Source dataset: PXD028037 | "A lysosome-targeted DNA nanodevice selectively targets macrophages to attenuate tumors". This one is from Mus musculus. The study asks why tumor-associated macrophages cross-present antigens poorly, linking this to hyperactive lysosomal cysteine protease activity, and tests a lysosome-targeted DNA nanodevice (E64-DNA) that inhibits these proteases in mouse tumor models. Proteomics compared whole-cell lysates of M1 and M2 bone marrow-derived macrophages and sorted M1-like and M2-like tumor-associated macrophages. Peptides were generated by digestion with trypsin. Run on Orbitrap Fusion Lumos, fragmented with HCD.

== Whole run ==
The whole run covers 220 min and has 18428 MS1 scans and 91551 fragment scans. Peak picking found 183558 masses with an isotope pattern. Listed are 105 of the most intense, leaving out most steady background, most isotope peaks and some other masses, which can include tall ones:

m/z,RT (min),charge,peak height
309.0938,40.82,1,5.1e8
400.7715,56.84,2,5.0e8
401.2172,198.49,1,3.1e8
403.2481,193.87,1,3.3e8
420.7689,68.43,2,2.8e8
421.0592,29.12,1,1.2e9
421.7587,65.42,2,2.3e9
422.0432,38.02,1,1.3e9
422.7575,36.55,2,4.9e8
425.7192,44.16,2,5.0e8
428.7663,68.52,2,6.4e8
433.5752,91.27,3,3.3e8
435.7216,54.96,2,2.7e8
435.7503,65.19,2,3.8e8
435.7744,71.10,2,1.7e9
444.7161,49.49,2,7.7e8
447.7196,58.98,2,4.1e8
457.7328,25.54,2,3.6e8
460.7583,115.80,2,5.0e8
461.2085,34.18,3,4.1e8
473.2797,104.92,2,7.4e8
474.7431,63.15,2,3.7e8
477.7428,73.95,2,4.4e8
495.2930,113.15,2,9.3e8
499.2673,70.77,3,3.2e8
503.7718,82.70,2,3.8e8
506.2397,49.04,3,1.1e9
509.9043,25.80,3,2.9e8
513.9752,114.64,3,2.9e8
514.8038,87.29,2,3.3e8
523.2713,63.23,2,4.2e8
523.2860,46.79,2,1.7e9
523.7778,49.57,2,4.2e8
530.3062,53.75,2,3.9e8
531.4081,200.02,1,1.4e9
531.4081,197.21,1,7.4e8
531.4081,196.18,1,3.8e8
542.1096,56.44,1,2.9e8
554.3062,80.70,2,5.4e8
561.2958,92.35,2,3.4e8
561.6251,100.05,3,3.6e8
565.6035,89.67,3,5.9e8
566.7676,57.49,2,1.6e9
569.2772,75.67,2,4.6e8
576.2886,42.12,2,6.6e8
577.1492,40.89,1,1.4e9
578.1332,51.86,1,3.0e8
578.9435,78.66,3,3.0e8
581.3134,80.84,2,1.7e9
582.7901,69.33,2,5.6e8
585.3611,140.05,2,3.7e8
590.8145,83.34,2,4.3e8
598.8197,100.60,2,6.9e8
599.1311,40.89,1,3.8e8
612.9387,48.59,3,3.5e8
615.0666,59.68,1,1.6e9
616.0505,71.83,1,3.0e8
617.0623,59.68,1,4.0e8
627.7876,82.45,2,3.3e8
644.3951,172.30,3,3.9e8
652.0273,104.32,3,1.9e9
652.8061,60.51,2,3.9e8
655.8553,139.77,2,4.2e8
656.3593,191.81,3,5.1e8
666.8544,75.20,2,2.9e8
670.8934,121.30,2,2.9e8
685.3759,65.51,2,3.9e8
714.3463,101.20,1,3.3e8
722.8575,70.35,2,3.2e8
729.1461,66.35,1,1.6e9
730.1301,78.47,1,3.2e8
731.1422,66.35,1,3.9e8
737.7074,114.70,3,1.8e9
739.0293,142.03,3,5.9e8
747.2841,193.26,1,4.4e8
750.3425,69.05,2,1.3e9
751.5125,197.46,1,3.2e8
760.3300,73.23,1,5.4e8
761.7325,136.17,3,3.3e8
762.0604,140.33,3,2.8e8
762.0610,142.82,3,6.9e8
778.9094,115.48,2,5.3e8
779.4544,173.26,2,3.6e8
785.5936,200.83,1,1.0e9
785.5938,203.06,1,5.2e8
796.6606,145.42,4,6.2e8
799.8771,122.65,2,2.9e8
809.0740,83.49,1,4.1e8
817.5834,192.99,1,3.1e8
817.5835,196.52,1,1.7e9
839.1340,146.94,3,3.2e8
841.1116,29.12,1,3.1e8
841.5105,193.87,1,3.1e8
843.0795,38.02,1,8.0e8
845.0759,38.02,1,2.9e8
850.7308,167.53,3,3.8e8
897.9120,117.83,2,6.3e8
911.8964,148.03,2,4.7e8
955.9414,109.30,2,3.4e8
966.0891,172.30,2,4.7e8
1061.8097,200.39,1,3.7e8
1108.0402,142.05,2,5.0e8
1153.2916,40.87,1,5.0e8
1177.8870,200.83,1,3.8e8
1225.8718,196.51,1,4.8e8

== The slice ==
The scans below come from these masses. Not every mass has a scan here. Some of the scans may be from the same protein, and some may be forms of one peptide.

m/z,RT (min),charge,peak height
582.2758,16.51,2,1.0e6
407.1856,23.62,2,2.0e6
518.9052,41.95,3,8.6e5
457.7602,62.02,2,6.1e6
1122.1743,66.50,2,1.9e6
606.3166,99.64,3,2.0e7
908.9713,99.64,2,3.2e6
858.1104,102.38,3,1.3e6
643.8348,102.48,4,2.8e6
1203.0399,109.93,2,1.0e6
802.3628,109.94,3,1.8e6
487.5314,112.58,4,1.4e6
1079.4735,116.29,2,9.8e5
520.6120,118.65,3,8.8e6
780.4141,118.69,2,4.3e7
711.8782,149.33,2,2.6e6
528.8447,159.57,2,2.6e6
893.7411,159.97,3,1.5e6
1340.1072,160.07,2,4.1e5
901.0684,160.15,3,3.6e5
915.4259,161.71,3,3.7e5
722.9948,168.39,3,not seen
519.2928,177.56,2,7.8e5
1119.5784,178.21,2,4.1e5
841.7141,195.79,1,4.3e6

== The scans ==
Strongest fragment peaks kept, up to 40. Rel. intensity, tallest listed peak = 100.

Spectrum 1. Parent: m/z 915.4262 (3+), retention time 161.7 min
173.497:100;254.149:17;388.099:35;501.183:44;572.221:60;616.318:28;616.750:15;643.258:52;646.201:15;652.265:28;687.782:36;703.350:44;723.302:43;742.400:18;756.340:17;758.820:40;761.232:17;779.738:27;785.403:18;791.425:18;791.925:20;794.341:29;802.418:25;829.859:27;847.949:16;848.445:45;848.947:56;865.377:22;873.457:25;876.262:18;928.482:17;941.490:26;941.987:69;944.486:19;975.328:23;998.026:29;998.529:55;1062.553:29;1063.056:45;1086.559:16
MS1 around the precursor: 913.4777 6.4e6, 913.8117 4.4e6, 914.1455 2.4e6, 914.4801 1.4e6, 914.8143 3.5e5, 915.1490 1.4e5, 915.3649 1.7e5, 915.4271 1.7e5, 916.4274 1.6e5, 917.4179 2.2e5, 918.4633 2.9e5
Sequence: GPADMASQC[Carbamidomethyl]WGAAAAAAAAAAAVSGGAQQR
ID confidence: uncertain, 60%
Annotated peaks:
616.318 y6
703.350 y7
802.418 y8
873.457 y9
944.486 y10
1086.559 y12

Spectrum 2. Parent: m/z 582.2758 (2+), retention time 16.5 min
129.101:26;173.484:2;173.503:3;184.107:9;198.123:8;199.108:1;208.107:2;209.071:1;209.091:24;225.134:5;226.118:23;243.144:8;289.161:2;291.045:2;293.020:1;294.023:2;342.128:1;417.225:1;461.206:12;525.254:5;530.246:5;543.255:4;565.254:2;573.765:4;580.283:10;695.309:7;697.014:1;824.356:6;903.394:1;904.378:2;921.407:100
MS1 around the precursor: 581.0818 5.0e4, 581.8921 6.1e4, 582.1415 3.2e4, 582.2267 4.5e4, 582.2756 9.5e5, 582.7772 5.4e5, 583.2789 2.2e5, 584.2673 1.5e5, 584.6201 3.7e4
Sequence: NKPEDYQGGR
ID confidence: secure, 99%
Annotated peaks:
289.161 y3
417.225 y4
580.283 y5
695.309 y6
824.356 y7
921.407 y8
461.206 y8(2+)
525.254 y9(2+)
243.144 b2
903.394 y8-H2O
904.378 y8-NH3
225.134 b2-H2O
226.118 b2-NH3
573.765 p-NH3(2+)
342.128 int(PED)

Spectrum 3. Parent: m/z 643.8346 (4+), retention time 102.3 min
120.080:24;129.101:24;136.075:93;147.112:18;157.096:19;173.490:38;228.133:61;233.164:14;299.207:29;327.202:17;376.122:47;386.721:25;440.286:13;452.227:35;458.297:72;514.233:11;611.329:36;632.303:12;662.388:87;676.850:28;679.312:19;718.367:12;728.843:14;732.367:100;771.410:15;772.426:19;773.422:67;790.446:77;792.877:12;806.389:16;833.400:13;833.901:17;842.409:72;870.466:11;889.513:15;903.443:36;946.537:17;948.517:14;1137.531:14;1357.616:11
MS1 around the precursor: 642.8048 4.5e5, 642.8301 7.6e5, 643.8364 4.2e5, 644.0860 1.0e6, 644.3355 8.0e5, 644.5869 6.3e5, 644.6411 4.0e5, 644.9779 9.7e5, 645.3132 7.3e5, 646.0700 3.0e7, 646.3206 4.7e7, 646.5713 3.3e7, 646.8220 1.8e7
Sequence: VGAVN[Deamidated]ADKHQSLGGQYGVQGFPTIK
ID confidence: uncertain, 50%
Not ruled out: VGAVNADKHQSLGGQ[Deamidated]YGVQGFPTIK (outside chance, 15%); VGAVNADKHQ[Deamidated]SLGGQYGVQGFPTIK (outside chance, 5%)
Annotated peaks for the first candidate:
147.112 y1
458.297 y4
662.388 y6
790.446 y7
889.513 y8
946.537 y9
157.096 b2
228.133 b3
327.202 b4
732.367 b15(2+)
842.409 b17(2+)
440.286 y4-H2O
773.422 y7-NH3
386.721 y7-H2O(2+)
833.400 b17-H2O(2+)
833.901 b17-NH3(2+)
129.101 a2
299.207 a4
452.227 int(ADKH)
120.080 imm. F
136.075 imm. Y

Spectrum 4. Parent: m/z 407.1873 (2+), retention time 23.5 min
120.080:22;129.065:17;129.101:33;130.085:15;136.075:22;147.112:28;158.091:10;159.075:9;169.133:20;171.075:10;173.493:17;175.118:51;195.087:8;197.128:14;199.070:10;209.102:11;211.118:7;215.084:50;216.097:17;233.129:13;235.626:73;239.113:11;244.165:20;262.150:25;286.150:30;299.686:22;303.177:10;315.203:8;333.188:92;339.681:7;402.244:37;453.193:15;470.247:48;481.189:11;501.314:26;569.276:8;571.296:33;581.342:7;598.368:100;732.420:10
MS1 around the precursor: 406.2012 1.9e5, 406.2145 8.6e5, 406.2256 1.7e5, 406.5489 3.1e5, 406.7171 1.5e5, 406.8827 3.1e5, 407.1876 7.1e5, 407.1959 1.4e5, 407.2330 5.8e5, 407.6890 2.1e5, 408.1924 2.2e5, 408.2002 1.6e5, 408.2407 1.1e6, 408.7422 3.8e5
Sequence: C[Pyro-carbamidomethyl]VTHASR
ID confidence: favoured, 75%
Annotated peaks:
175.118 y1
262.150 y2
333.188 y3
470.247 y4
235.626 y4(2+)
571.296 y5
286.150 y5(2+)
481.189 b4
158.091 y1-NH3
215.084 a2
453.193 a4
159.075 int(AS)
209.102 int(HA)
211.118 int(TH-CO)
239.113 int(TH)

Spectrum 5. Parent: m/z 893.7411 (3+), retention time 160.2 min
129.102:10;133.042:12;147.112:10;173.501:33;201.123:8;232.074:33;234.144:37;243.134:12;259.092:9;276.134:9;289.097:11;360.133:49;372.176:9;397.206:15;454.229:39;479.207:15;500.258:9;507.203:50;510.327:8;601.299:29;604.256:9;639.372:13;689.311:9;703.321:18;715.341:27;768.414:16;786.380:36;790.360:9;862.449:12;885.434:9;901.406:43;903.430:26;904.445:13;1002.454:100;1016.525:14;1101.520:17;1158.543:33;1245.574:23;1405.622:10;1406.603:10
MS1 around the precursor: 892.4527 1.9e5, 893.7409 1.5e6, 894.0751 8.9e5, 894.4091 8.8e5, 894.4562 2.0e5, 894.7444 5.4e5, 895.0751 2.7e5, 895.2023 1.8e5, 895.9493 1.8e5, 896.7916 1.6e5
Sequence: AC[Carbamidomethyl]QFPVSLLEEC[Carbamidomethyl]SGVTDANFGYSK
ID confidence: secure, 99%
Annotated peaks:
147.112 y1
234.144 y2
397.206 y3
454.229 y4
601.299 y5
715.341 y6
786.380 y7
901.406 y8
1002.454 y9
1101.520 y10
1158.543 y11
1245.574 y12
1405.622 y13
232.074 b2
360.133 b3
507.203 b4
604.256 b5
703.321 b6
790.360 b7
903.430 b8
1016.525 b9
129.102 y1-H2O
885.434 b8-H2O
479.207 a4
201.123 int(SL)
243.134 int(LE)
259.092 int(EE)
276.134 int(QF)
289.097 int(C[Carbamidomethyl]Q)
372.176 int(LEE)
510.327 int(PVSLL)
639.372 int(PVSLLE)
133.042 imm. C(cam)

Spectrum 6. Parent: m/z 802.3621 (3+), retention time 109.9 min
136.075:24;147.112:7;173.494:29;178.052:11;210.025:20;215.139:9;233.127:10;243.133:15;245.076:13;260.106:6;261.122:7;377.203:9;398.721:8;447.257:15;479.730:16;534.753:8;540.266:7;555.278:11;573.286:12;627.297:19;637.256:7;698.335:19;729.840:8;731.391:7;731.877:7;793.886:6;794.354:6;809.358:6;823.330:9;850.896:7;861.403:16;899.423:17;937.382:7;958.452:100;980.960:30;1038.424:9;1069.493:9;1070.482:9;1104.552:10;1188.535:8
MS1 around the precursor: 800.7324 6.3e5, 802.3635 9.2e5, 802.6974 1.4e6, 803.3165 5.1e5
Sequence: LEATSAIEEDEMQPYASYTEK
ID confidence: secure, 99%
Annotated peaks:
147.112 y1
377.203 y3
540.266 y4
627.297 y5
698.335 y6
861.403 y7
958.452 y8
479.730 y8(2+)
243.133 b2
573.286 b6
1188.535 b11
1069.493 y9-NH3
534.753 y9-H2O(2+)
555.278 b6-H2O
215.139 a2
233.127 int(PY-CO)
245.076 int(ED)
260.106 int(MQ)
261.122 int(PY)
136.075 imm. Y

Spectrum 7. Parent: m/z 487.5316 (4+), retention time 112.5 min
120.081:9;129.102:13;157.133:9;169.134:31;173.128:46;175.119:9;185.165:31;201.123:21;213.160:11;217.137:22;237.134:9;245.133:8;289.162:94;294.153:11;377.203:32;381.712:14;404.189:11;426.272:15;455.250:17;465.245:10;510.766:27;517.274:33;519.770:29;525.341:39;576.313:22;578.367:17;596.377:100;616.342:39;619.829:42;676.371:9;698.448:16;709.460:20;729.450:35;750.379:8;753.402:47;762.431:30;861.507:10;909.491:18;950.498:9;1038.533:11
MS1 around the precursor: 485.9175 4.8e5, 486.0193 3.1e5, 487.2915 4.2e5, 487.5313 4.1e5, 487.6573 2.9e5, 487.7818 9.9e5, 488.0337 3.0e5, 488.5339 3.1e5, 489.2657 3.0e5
Sequence: KPVTVAISLEGVHVIDNR
ID confidence: secure, 99%
Annotated peaks:
175.119 y1
289.162 y2
404.189 y3
517.274 y4
616.342 y5
753.402 y6
377.203 y6(2+)
909.491 y8
455.250 y8(2+)
1038.533 y9
519.770 y9(2+)
576.313 y10(2+)
619.829 y11(2+)
676.371 y12(2+)
426.272 b4
525.341 b5
596.377 b6
709.460 b7
510.766 y9-H2O(2+)
578.367 b6-H2O
173.128 int(VT-CO)
185.165 int(VI-CO)
201.123 int(VT)
213.160 int(VI)
237.134 int(VH)
465.245 int(HVID)

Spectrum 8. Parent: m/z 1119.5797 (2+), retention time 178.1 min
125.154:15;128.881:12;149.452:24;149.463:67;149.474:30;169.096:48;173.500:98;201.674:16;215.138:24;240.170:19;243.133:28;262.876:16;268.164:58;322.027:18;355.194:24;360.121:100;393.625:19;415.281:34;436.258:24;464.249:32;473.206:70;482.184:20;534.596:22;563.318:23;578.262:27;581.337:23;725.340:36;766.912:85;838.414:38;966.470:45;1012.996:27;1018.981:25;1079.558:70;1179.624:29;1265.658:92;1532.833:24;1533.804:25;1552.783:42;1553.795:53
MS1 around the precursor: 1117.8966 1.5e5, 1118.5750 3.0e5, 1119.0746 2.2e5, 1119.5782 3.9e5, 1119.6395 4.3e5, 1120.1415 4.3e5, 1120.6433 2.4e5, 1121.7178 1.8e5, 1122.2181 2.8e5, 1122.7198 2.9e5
Sequence: not identified

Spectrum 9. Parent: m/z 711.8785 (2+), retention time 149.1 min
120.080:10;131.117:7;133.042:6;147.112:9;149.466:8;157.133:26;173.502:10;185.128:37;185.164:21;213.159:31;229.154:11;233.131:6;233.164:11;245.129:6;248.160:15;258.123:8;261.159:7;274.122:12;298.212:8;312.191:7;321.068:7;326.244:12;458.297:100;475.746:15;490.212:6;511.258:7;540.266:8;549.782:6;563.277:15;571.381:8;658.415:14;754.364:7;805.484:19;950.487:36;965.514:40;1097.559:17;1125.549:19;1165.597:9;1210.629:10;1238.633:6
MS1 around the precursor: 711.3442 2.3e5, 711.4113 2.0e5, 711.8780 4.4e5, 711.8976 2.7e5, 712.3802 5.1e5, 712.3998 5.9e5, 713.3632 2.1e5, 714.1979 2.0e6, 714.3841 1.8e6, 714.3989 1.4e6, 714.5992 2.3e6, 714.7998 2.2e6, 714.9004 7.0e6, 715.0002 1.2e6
Sequence: ALLC[Carbamidomethyl]C[Carbamidomethyl]FSIPLTK
ID confidence: secure, 99%
Annotated peaks:
147.112 y1
248.160 y2
458.297 y4
571.381 y5
658.415 y6
805.484 y7
965.514 y8
1125.549 y9
563.277 y9(2+)
1238.633 y10
185.128 b2
298.212 b3
157.133 a2
274.122 int(LC[Carbamidomethyl])
312.191 int(PLT)
321.068 int(C[Carbamidomethyl]C[Carbamidomethyl])
120.080 imm. F
133.042 imm. C(cam)
Likely interfering peptide: IVIFPVDVETYK [z=2] - b2 213.159, b3 326.244, y4 540.266, y6 754.364, y8 950.487, y9 1097.559, y10 1210.629

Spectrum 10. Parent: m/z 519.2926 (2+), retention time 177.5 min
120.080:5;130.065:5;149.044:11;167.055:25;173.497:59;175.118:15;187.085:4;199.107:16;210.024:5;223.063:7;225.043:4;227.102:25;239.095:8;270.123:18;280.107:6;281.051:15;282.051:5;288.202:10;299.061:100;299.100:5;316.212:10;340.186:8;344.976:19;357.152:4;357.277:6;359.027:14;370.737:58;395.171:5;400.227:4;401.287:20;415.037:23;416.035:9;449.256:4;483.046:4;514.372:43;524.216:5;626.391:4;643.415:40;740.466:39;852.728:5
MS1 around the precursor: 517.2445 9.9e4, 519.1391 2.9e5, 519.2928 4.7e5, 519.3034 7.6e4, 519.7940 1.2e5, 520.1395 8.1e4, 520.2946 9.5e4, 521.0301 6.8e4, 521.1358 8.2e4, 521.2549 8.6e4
Sequence: [Gln->pyro-Glu]-QWPELLLR
ID confidence: secure, 99%
Annotated peaks:
175.118 y1
288.202 y2
401.287 y3
514.372 y4
643.415 y5
740.466 y6
370.737 y6(2+)
395.171 b3
524.216 b4
626.391 y5-NH3
280.107 b2-H2O
270.123 a2
340.186 int(PEL)

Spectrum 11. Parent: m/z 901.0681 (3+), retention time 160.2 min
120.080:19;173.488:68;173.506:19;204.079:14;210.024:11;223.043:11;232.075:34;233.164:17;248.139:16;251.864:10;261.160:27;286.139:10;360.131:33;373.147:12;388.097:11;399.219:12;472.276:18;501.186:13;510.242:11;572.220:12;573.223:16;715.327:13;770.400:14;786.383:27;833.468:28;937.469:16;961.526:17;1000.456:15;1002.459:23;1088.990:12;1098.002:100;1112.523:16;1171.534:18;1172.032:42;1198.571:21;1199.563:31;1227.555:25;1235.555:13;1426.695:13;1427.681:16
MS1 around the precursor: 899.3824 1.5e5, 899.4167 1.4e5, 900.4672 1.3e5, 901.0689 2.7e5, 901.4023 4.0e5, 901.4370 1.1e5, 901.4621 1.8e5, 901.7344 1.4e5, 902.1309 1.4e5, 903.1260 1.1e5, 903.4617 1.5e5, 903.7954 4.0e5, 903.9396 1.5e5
Sequence: AC[Carbamidomethyl]QFPVSLLEEC[Carbamidomethyl]SGVTDANFGYSK plus a sodium ion in place of a proton (+21.982 Da), site not determined
ID confidence: uncertain, 40%
Annotated peaks:
786.383 y7
1002.459 y9
1098.002 y20(2+)
1171.534 y21(2+)
1235.555 y22(2+)
232.075 b2
360.131 b3
1227.555 y12-H2O
1088.990 y20-H2O(2+)
204.079 a2
120.080 imm. F
1172.032 y21(2+)+i

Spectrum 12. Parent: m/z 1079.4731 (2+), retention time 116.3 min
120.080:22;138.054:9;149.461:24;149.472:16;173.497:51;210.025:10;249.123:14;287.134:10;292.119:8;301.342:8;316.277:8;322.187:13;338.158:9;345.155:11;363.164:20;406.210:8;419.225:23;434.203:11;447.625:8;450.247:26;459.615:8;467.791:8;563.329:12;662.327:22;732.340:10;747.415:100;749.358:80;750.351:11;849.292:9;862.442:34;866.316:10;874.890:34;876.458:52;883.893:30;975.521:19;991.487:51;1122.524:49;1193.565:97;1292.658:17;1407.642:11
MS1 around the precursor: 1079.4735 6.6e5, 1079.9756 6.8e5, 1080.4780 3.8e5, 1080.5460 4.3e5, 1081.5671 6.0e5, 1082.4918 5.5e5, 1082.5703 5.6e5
Sequence: FTNASDDDVAMDEPSLQFR
ID confidence: secure, 99%
Annotated peaks:
322.187 y2
450.247 y3
563.329 y4
747.415 y6
876.458 y7
991.487 y8
1122.524 y9
1193.565 y10
249.123 b2
363.164 b3
434.203 b4
866.316 b8
345.155 b3-H2O
849.292 b8-NH3
406.210 a4
287.134 int(TNA)
120.080 imm. F

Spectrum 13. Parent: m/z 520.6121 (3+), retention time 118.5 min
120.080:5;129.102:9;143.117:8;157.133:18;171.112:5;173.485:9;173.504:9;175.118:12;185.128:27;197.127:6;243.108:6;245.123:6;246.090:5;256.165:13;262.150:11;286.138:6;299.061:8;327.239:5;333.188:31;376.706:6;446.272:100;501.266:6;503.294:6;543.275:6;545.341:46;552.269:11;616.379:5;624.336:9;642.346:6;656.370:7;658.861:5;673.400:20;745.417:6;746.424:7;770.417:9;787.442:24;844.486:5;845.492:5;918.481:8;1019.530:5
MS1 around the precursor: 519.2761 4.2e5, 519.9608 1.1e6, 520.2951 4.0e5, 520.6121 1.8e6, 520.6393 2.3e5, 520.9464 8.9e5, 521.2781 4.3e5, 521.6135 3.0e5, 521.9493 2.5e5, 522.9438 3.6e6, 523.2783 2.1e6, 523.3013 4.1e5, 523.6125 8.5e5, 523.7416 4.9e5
Sequence: LAAVDATMNQVLASR
ID confidence: secure, 99%
Annotated peaks:
175.118 y1
262.150 y2
333.188 y3
446.272 y4
545.341 y5
673.400 y6
787.442 y7
918.481 y8
1019.530 y9
185.128 b2
256.165 b3
642.346 b7
245.123 y2-NH3
656.370 y6-NH3
770.417 y7-NH3
501.266 y9-H2O(2+)
624.336 b7-H2O
157.133 a2
143.117 int(AV-CO)
171.112 int(AV)
243.108 int(NQ)
246.090 int(MN)
286.138 int(AVD)
Likely interfering peptide: QLDDLKVELSQLR [z=3] - y4 503.294, y5 616.379, y6 745.417, y7 844.486

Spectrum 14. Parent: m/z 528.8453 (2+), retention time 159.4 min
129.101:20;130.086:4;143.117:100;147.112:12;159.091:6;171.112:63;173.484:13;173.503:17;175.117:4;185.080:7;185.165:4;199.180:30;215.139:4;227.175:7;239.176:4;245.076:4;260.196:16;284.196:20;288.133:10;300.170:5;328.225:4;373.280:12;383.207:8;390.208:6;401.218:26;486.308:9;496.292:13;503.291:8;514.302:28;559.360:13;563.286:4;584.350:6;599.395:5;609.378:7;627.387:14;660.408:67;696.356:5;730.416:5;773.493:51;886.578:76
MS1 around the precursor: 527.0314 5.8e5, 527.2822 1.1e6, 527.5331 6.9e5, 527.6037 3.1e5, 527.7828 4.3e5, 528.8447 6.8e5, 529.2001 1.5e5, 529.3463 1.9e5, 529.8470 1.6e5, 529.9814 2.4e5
Sequence: AVLITWIIK
ID confidence: secure, 99%
Annotated peaks:
147.112 y1
260.196 y2
373.280 y3
559.360 y4
660.408 y5
773.493 y6
886.578 y7
171.112 b2
284.196 b3
129.101 y1-H2O
130.086 y1-NH3
143.117 a2
199.180 int(LI-CO)
215.139 int(IT)
227.175 int(LI)
288.133 int(TW)
300.170 int(WI)
328.225 int(LIT)
383.207 int(ITW-H2O)
401.218 int(ITW)
514.302 int(LITW)
159.091 imm. W

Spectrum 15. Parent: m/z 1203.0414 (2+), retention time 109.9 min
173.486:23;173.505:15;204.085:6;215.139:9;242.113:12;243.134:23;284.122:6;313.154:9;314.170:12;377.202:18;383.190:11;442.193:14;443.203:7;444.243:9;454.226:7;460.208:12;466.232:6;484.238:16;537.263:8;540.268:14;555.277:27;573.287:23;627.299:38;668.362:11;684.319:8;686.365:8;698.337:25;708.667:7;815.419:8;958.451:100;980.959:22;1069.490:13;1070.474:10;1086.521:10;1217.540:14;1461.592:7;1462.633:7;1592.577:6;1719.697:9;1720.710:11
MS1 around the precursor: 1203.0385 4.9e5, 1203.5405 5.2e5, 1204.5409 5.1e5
The same neutral mass as scan 6, at another charge and at about the same time. Recurring here: that scan's b2, b6, y3, y4, y5, y6 and y8.
Sequence: LEATSAIEEDEMQPYASYTEK
ID confidence: secure, 99%
Annotated peaks:
377.202 y3
540.268 y4
627.299 y5
698.337 y6
958.451 y8
1086.521 y9
1217.540 y10
1461.592 y12
1719.697 y14
243.134 b2
314.170 b3
573.287 b6
686.365 b7
815.419 b8
1069.490 y9-NH3
484.238 b5-H2O
555.277 b6-H2O
668.362 b7-H2O
215.139 a2
1720.710 y14+i

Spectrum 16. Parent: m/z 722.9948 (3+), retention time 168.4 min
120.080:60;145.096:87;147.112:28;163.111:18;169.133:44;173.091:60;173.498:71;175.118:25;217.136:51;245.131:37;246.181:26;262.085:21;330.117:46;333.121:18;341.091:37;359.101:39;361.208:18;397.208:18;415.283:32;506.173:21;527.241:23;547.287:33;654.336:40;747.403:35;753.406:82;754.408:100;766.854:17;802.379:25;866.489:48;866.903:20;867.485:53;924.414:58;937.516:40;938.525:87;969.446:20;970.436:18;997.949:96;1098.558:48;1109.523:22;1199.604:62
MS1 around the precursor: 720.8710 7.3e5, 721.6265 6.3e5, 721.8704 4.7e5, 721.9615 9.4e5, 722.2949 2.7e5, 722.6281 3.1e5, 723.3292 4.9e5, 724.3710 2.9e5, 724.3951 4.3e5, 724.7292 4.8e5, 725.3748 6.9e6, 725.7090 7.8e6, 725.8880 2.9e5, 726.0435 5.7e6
Sequence: TAFDEAIAELDTLNEDSYK with a sodium ion in place of a proton (+21.982 Da) (unlocalised)
ID confidence: uncertain, 40%
Annotated peaks:
147.112 y1
397.208 y3
969.446 y8
766.854 y13(2+)
802.379 y14(2+)
866.903 y15(2+)
924.414 y16(2+)
997.949 y17(2+)
173.091 b2
145.096 a2
120.080 imm. F

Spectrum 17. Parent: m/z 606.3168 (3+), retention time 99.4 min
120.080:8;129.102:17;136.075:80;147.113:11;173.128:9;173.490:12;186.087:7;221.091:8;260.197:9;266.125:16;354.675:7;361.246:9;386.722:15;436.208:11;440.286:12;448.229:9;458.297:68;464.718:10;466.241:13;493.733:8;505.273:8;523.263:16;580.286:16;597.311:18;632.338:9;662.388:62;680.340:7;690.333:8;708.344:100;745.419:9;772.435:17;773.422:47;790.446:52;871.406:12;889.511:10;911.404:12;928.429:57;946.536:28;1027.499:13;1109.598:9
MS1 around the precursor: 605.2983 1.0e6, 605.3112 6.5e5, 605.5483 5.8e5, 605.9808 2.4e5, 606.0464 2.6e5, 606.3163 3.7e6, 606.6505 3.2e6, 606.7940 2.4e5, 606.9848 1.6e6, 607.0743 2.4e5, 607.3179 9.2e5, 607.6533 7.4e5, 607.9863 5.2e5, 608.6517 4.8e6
Sequence: HQSLGGQYGVQGFPTIK
ID confidence: secure, 99%
Annotated peaks:
147.113 y1
260.197 y2
361.246 y3
458.297 y4
662.388 y6
790.446 y7
889.511 y8
946.536 y9
1109.598 y10
266.125 b2
466.241 b4
523.263 b5
580.286 b6
708.344 b7
354.675 b7(2+)
871.406 b8
436.208 b8(2+)
928.429 b9
464.718 b9(2+)
1027.499 b10
129.102 y1-H2O
440.286 y4-H2O
772.435 y7-H2O
773.422 y7-NH3
386.722 y7-H2O(2+)
448.229 b4-H2O
690.333 b7-H2O
911.404 b9-NH3
186.087 int(GQ)
221.091 int(YG)
120.080 imm. F
136.075 imm. Y

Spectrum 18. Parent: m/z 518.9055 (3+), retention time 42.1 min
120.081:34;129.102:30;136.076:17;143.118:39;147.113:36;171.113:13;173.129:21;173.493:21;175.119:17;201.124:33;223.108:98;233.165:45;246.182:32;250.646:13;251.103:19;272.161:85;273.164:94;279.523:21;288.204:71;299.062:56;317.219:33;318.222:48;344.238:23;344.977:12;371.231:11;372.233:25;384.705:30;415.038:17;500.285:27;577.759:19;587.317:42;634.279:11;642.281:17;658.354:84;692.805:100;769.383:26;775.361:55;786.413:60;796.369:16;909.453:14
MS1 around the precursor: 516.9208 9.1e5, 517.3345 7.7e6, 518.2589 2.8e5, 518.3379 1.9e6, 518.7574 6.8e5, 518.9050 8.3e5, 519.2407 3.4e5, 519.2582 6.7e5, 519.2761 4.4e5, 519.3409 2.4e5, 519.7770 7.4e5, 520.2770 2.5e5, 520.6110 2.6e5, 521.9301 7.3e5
Sequence: AVTEQGAELSNEER with a sodium ion in place of a proton (+21.982 Da); the site is not settled
ID confidence: uncertain, 40%
Annotated peaks:
175.119 y1
634.279 y5
577.759 y10(2+)
642.281 y11(2+)
692.805 y12(2+)
171.113 b2
272.161 b3
143.118 a2

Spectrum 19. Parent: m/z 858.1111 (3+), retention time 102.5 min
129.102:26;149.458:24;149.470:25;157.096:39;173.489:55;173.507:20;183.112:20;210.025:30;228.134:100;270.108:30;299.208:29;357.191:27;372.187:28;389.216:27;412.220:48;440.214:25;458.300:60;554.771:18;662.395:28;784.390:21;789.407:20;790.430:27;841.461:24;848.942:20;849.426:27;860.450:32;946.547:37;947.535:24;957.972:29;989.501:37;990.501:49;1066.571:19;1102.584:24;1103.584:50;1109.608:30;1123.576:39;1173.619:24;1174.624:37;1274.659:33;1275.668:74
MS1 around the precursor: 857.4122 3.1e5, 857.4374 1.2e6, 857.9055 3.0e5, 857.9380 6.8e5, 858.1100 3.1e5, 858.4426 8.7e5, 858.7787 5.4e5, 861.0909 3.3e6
Compared with scan 17, this peptide measures about 755.38 Da heavier. The peaks in common include scan 17's y4, y6, y7, y9 and y10.
Sequence: VGAVN[Deamidated]ADKHQSLGGQYGVQGFPTIK
ID confidence: favoured, 80%
Not ruled out: VGAVNADKHQ[Deamidated]SLGGQYGVQGFPTIK (outside chance, 5%)
Annotated peaks for the first candidate:
458.300 y4
662.395 y6
790.430 y7
946.547 y9
1109.608 y10
1123.576 y21(2+)
157.096 b2
228.134 b3
554.771 b11(2+)
129.102 a2

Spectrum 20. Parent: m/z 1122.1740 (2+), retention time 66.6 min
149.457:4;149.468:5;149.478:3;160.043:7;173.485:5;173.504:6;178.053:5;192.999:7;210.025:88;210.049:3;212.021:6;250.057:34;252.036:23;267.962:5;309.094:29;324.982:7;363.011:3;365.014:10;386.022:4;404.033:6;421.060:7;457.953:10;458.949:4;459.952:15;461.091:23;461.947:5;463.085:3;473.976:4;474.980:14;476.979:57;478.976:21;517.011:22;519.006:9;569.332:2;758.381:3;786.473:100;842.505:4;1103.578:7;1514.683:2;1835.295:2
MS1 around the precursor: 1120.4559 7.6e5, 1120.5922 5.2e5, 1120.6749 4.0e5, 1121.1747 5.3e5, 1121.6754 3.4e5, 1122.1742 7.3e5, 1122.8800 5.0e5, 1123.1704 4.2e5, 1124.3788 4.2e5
Sequence: none found

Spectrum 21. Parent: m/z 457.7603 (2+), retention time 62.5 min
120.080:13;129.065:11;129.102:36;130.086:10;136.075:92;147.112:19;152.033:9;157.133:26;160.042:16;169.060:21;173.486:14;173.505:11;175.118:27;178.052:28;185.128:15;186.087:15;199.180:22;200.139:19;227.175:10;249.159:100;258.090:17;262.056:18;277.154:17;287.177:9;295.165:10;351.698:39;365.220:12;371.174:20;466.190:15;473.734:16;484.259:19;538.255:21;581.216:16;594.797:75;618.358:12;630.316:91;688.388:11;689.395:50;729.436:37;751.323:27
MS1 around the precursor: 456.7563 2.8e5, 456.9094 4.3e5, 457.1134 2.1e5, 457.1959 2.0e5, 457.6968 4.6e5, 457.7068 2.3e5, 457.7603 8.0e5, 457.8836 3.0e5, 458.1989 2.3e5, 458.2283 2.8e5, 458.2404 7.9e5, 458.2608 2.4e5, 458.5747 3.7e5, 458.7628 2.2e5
Sequence: GQPC[Carbamidomethyl]ILVK
ID confidence: probable, 85%
Annotated peaks:
147.112 y1
729.436 y6
365.220 y6(2+)
186.087 b2
129.102 y1-H2O
130.086 y1-NH3
169.060 b2-NH3
538.255 b5-H2O

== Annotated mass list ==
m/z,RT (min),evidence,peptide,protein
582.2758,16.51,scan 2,NKPEDYQGGR,Pdia6
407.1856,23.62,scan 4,C[Pyro-carbamidomethyl]VTHASR (uncertain),"Pum1 (or a close relative), if the peptide is right"
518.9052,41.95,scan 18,AVTEQGAELSNEER + a sodium ion in place of a proton (+21.982 Da) (site open) (only a guess),"Ywhaq, if the peptide is right"
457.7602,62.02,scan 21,GQPC[Carbamidomethyl]ILVK,Atp1b3
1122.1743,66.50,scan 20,unknown,-
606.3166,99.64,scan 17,HQSLGGQYGVQGFPTIK,Pdia6
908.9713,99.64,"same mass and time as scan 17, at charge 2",HQSLGGQYGVQGFPTIK,Pdia6
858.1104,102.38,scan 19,VGAVN[Deamidated]ADKHQSLGGQYGVQGFPTIK (site uncertain),Pdia6
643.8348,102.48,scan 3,VGAVN[Deamidated]ADKHQSLGGQYGVQGFPTIK (uncertain),"Pdia6, if the peptide is right"
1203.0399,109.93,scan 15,LEATSAIEEDEMQPYASYTEK,Cd200r1
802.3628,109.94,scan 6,LEATSAIEEDEMQPYASYTEK,Cd200r1
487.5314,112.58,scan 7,KPVTVAISLEGVHVIDNR,Frmd8
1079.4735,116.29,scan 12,FTNASDDDVAMDEPSLQFR,Frmd8
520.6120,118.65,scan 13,LAAVDATMNQVLASR,a variant or close relative of Pdia6
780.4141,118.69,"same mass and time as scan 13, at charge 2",LAAVDATMNQVLASR,a variant or close relative of Pdia6
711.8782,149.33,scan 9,ALLC[Carbamidomethyl]C[Carbamidomethyl]FSIPLTK,Cd200r1 (or a close relative)
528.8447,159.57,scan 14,AVLITWIIK,Cd200r1 (or a close relative)
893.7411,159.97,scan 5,AC[Carbamidomethyl]QFPVSLLEEC[Carbamidomethyl]SGVTDANFGYSK,Atp1b3
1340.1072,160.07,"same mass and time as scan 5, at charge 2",AC[Carbamidomethyl]QFPVSLLEEC[Carbamidomethyl]SGVTDANFGYSK,Atp1b3
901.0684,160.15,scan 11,"AC[Carbamidomethyl]QFPVSLLEEC[Carbamidomethyl]SGVTDANFGYSK plus a sodium ion in place of a proton (+21.982 Da), site not determined (only a guess)","Atp1b3, if the peptide is right"
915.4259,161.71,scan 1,GPADMASQC[Carbamidomethyl]WGAAAAAAAAAAAVSGGAQQR (uncertain),"Arid1a, if the peptide is right"
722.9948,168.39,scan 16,TAFDEAIAELDTLNEDSYK + a sodium ion in place of a proton (+21.982 Da) (site open) (only a guess),"Ywhaq, if the peptide is right"
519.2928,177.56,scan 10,[Gln->pyro-Glu]-QWPELLLR,Frmd8
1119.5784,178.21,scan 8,unknown,-
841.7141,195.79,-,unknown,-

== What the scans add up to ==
- Scans 2, 13, 17 and 19: 4 peptides of Protein disulfide-isomerase A6 (Pdia6, Q922R8) or of its close relatives. Scan 3 may belong here too.
- Scans 5 and 21: 2 peptides of Sodium/potassium-transporting ATPase subunit beta-3 (Atp1b3, P97370). These scans cover residues 143-174 of its 278 residues. Scan 11 may belong here too.
- Scans 6, 9, 14 and 15: 3 peptides of Cell surface glycoprotein CD200 receptor 1 (Cd200r1, Q9ES57). These scans cover residues 55-75 and 272-292 of its 326 residues. 2 of the peptides could also come from a close relative.
- Scans 7, 10 and 12: 3 peptides of FERM domain-containing protein 8 (Frmd8, Q3UFK8). These scans cover residues 100-126 and 291-308 of its 466 residues.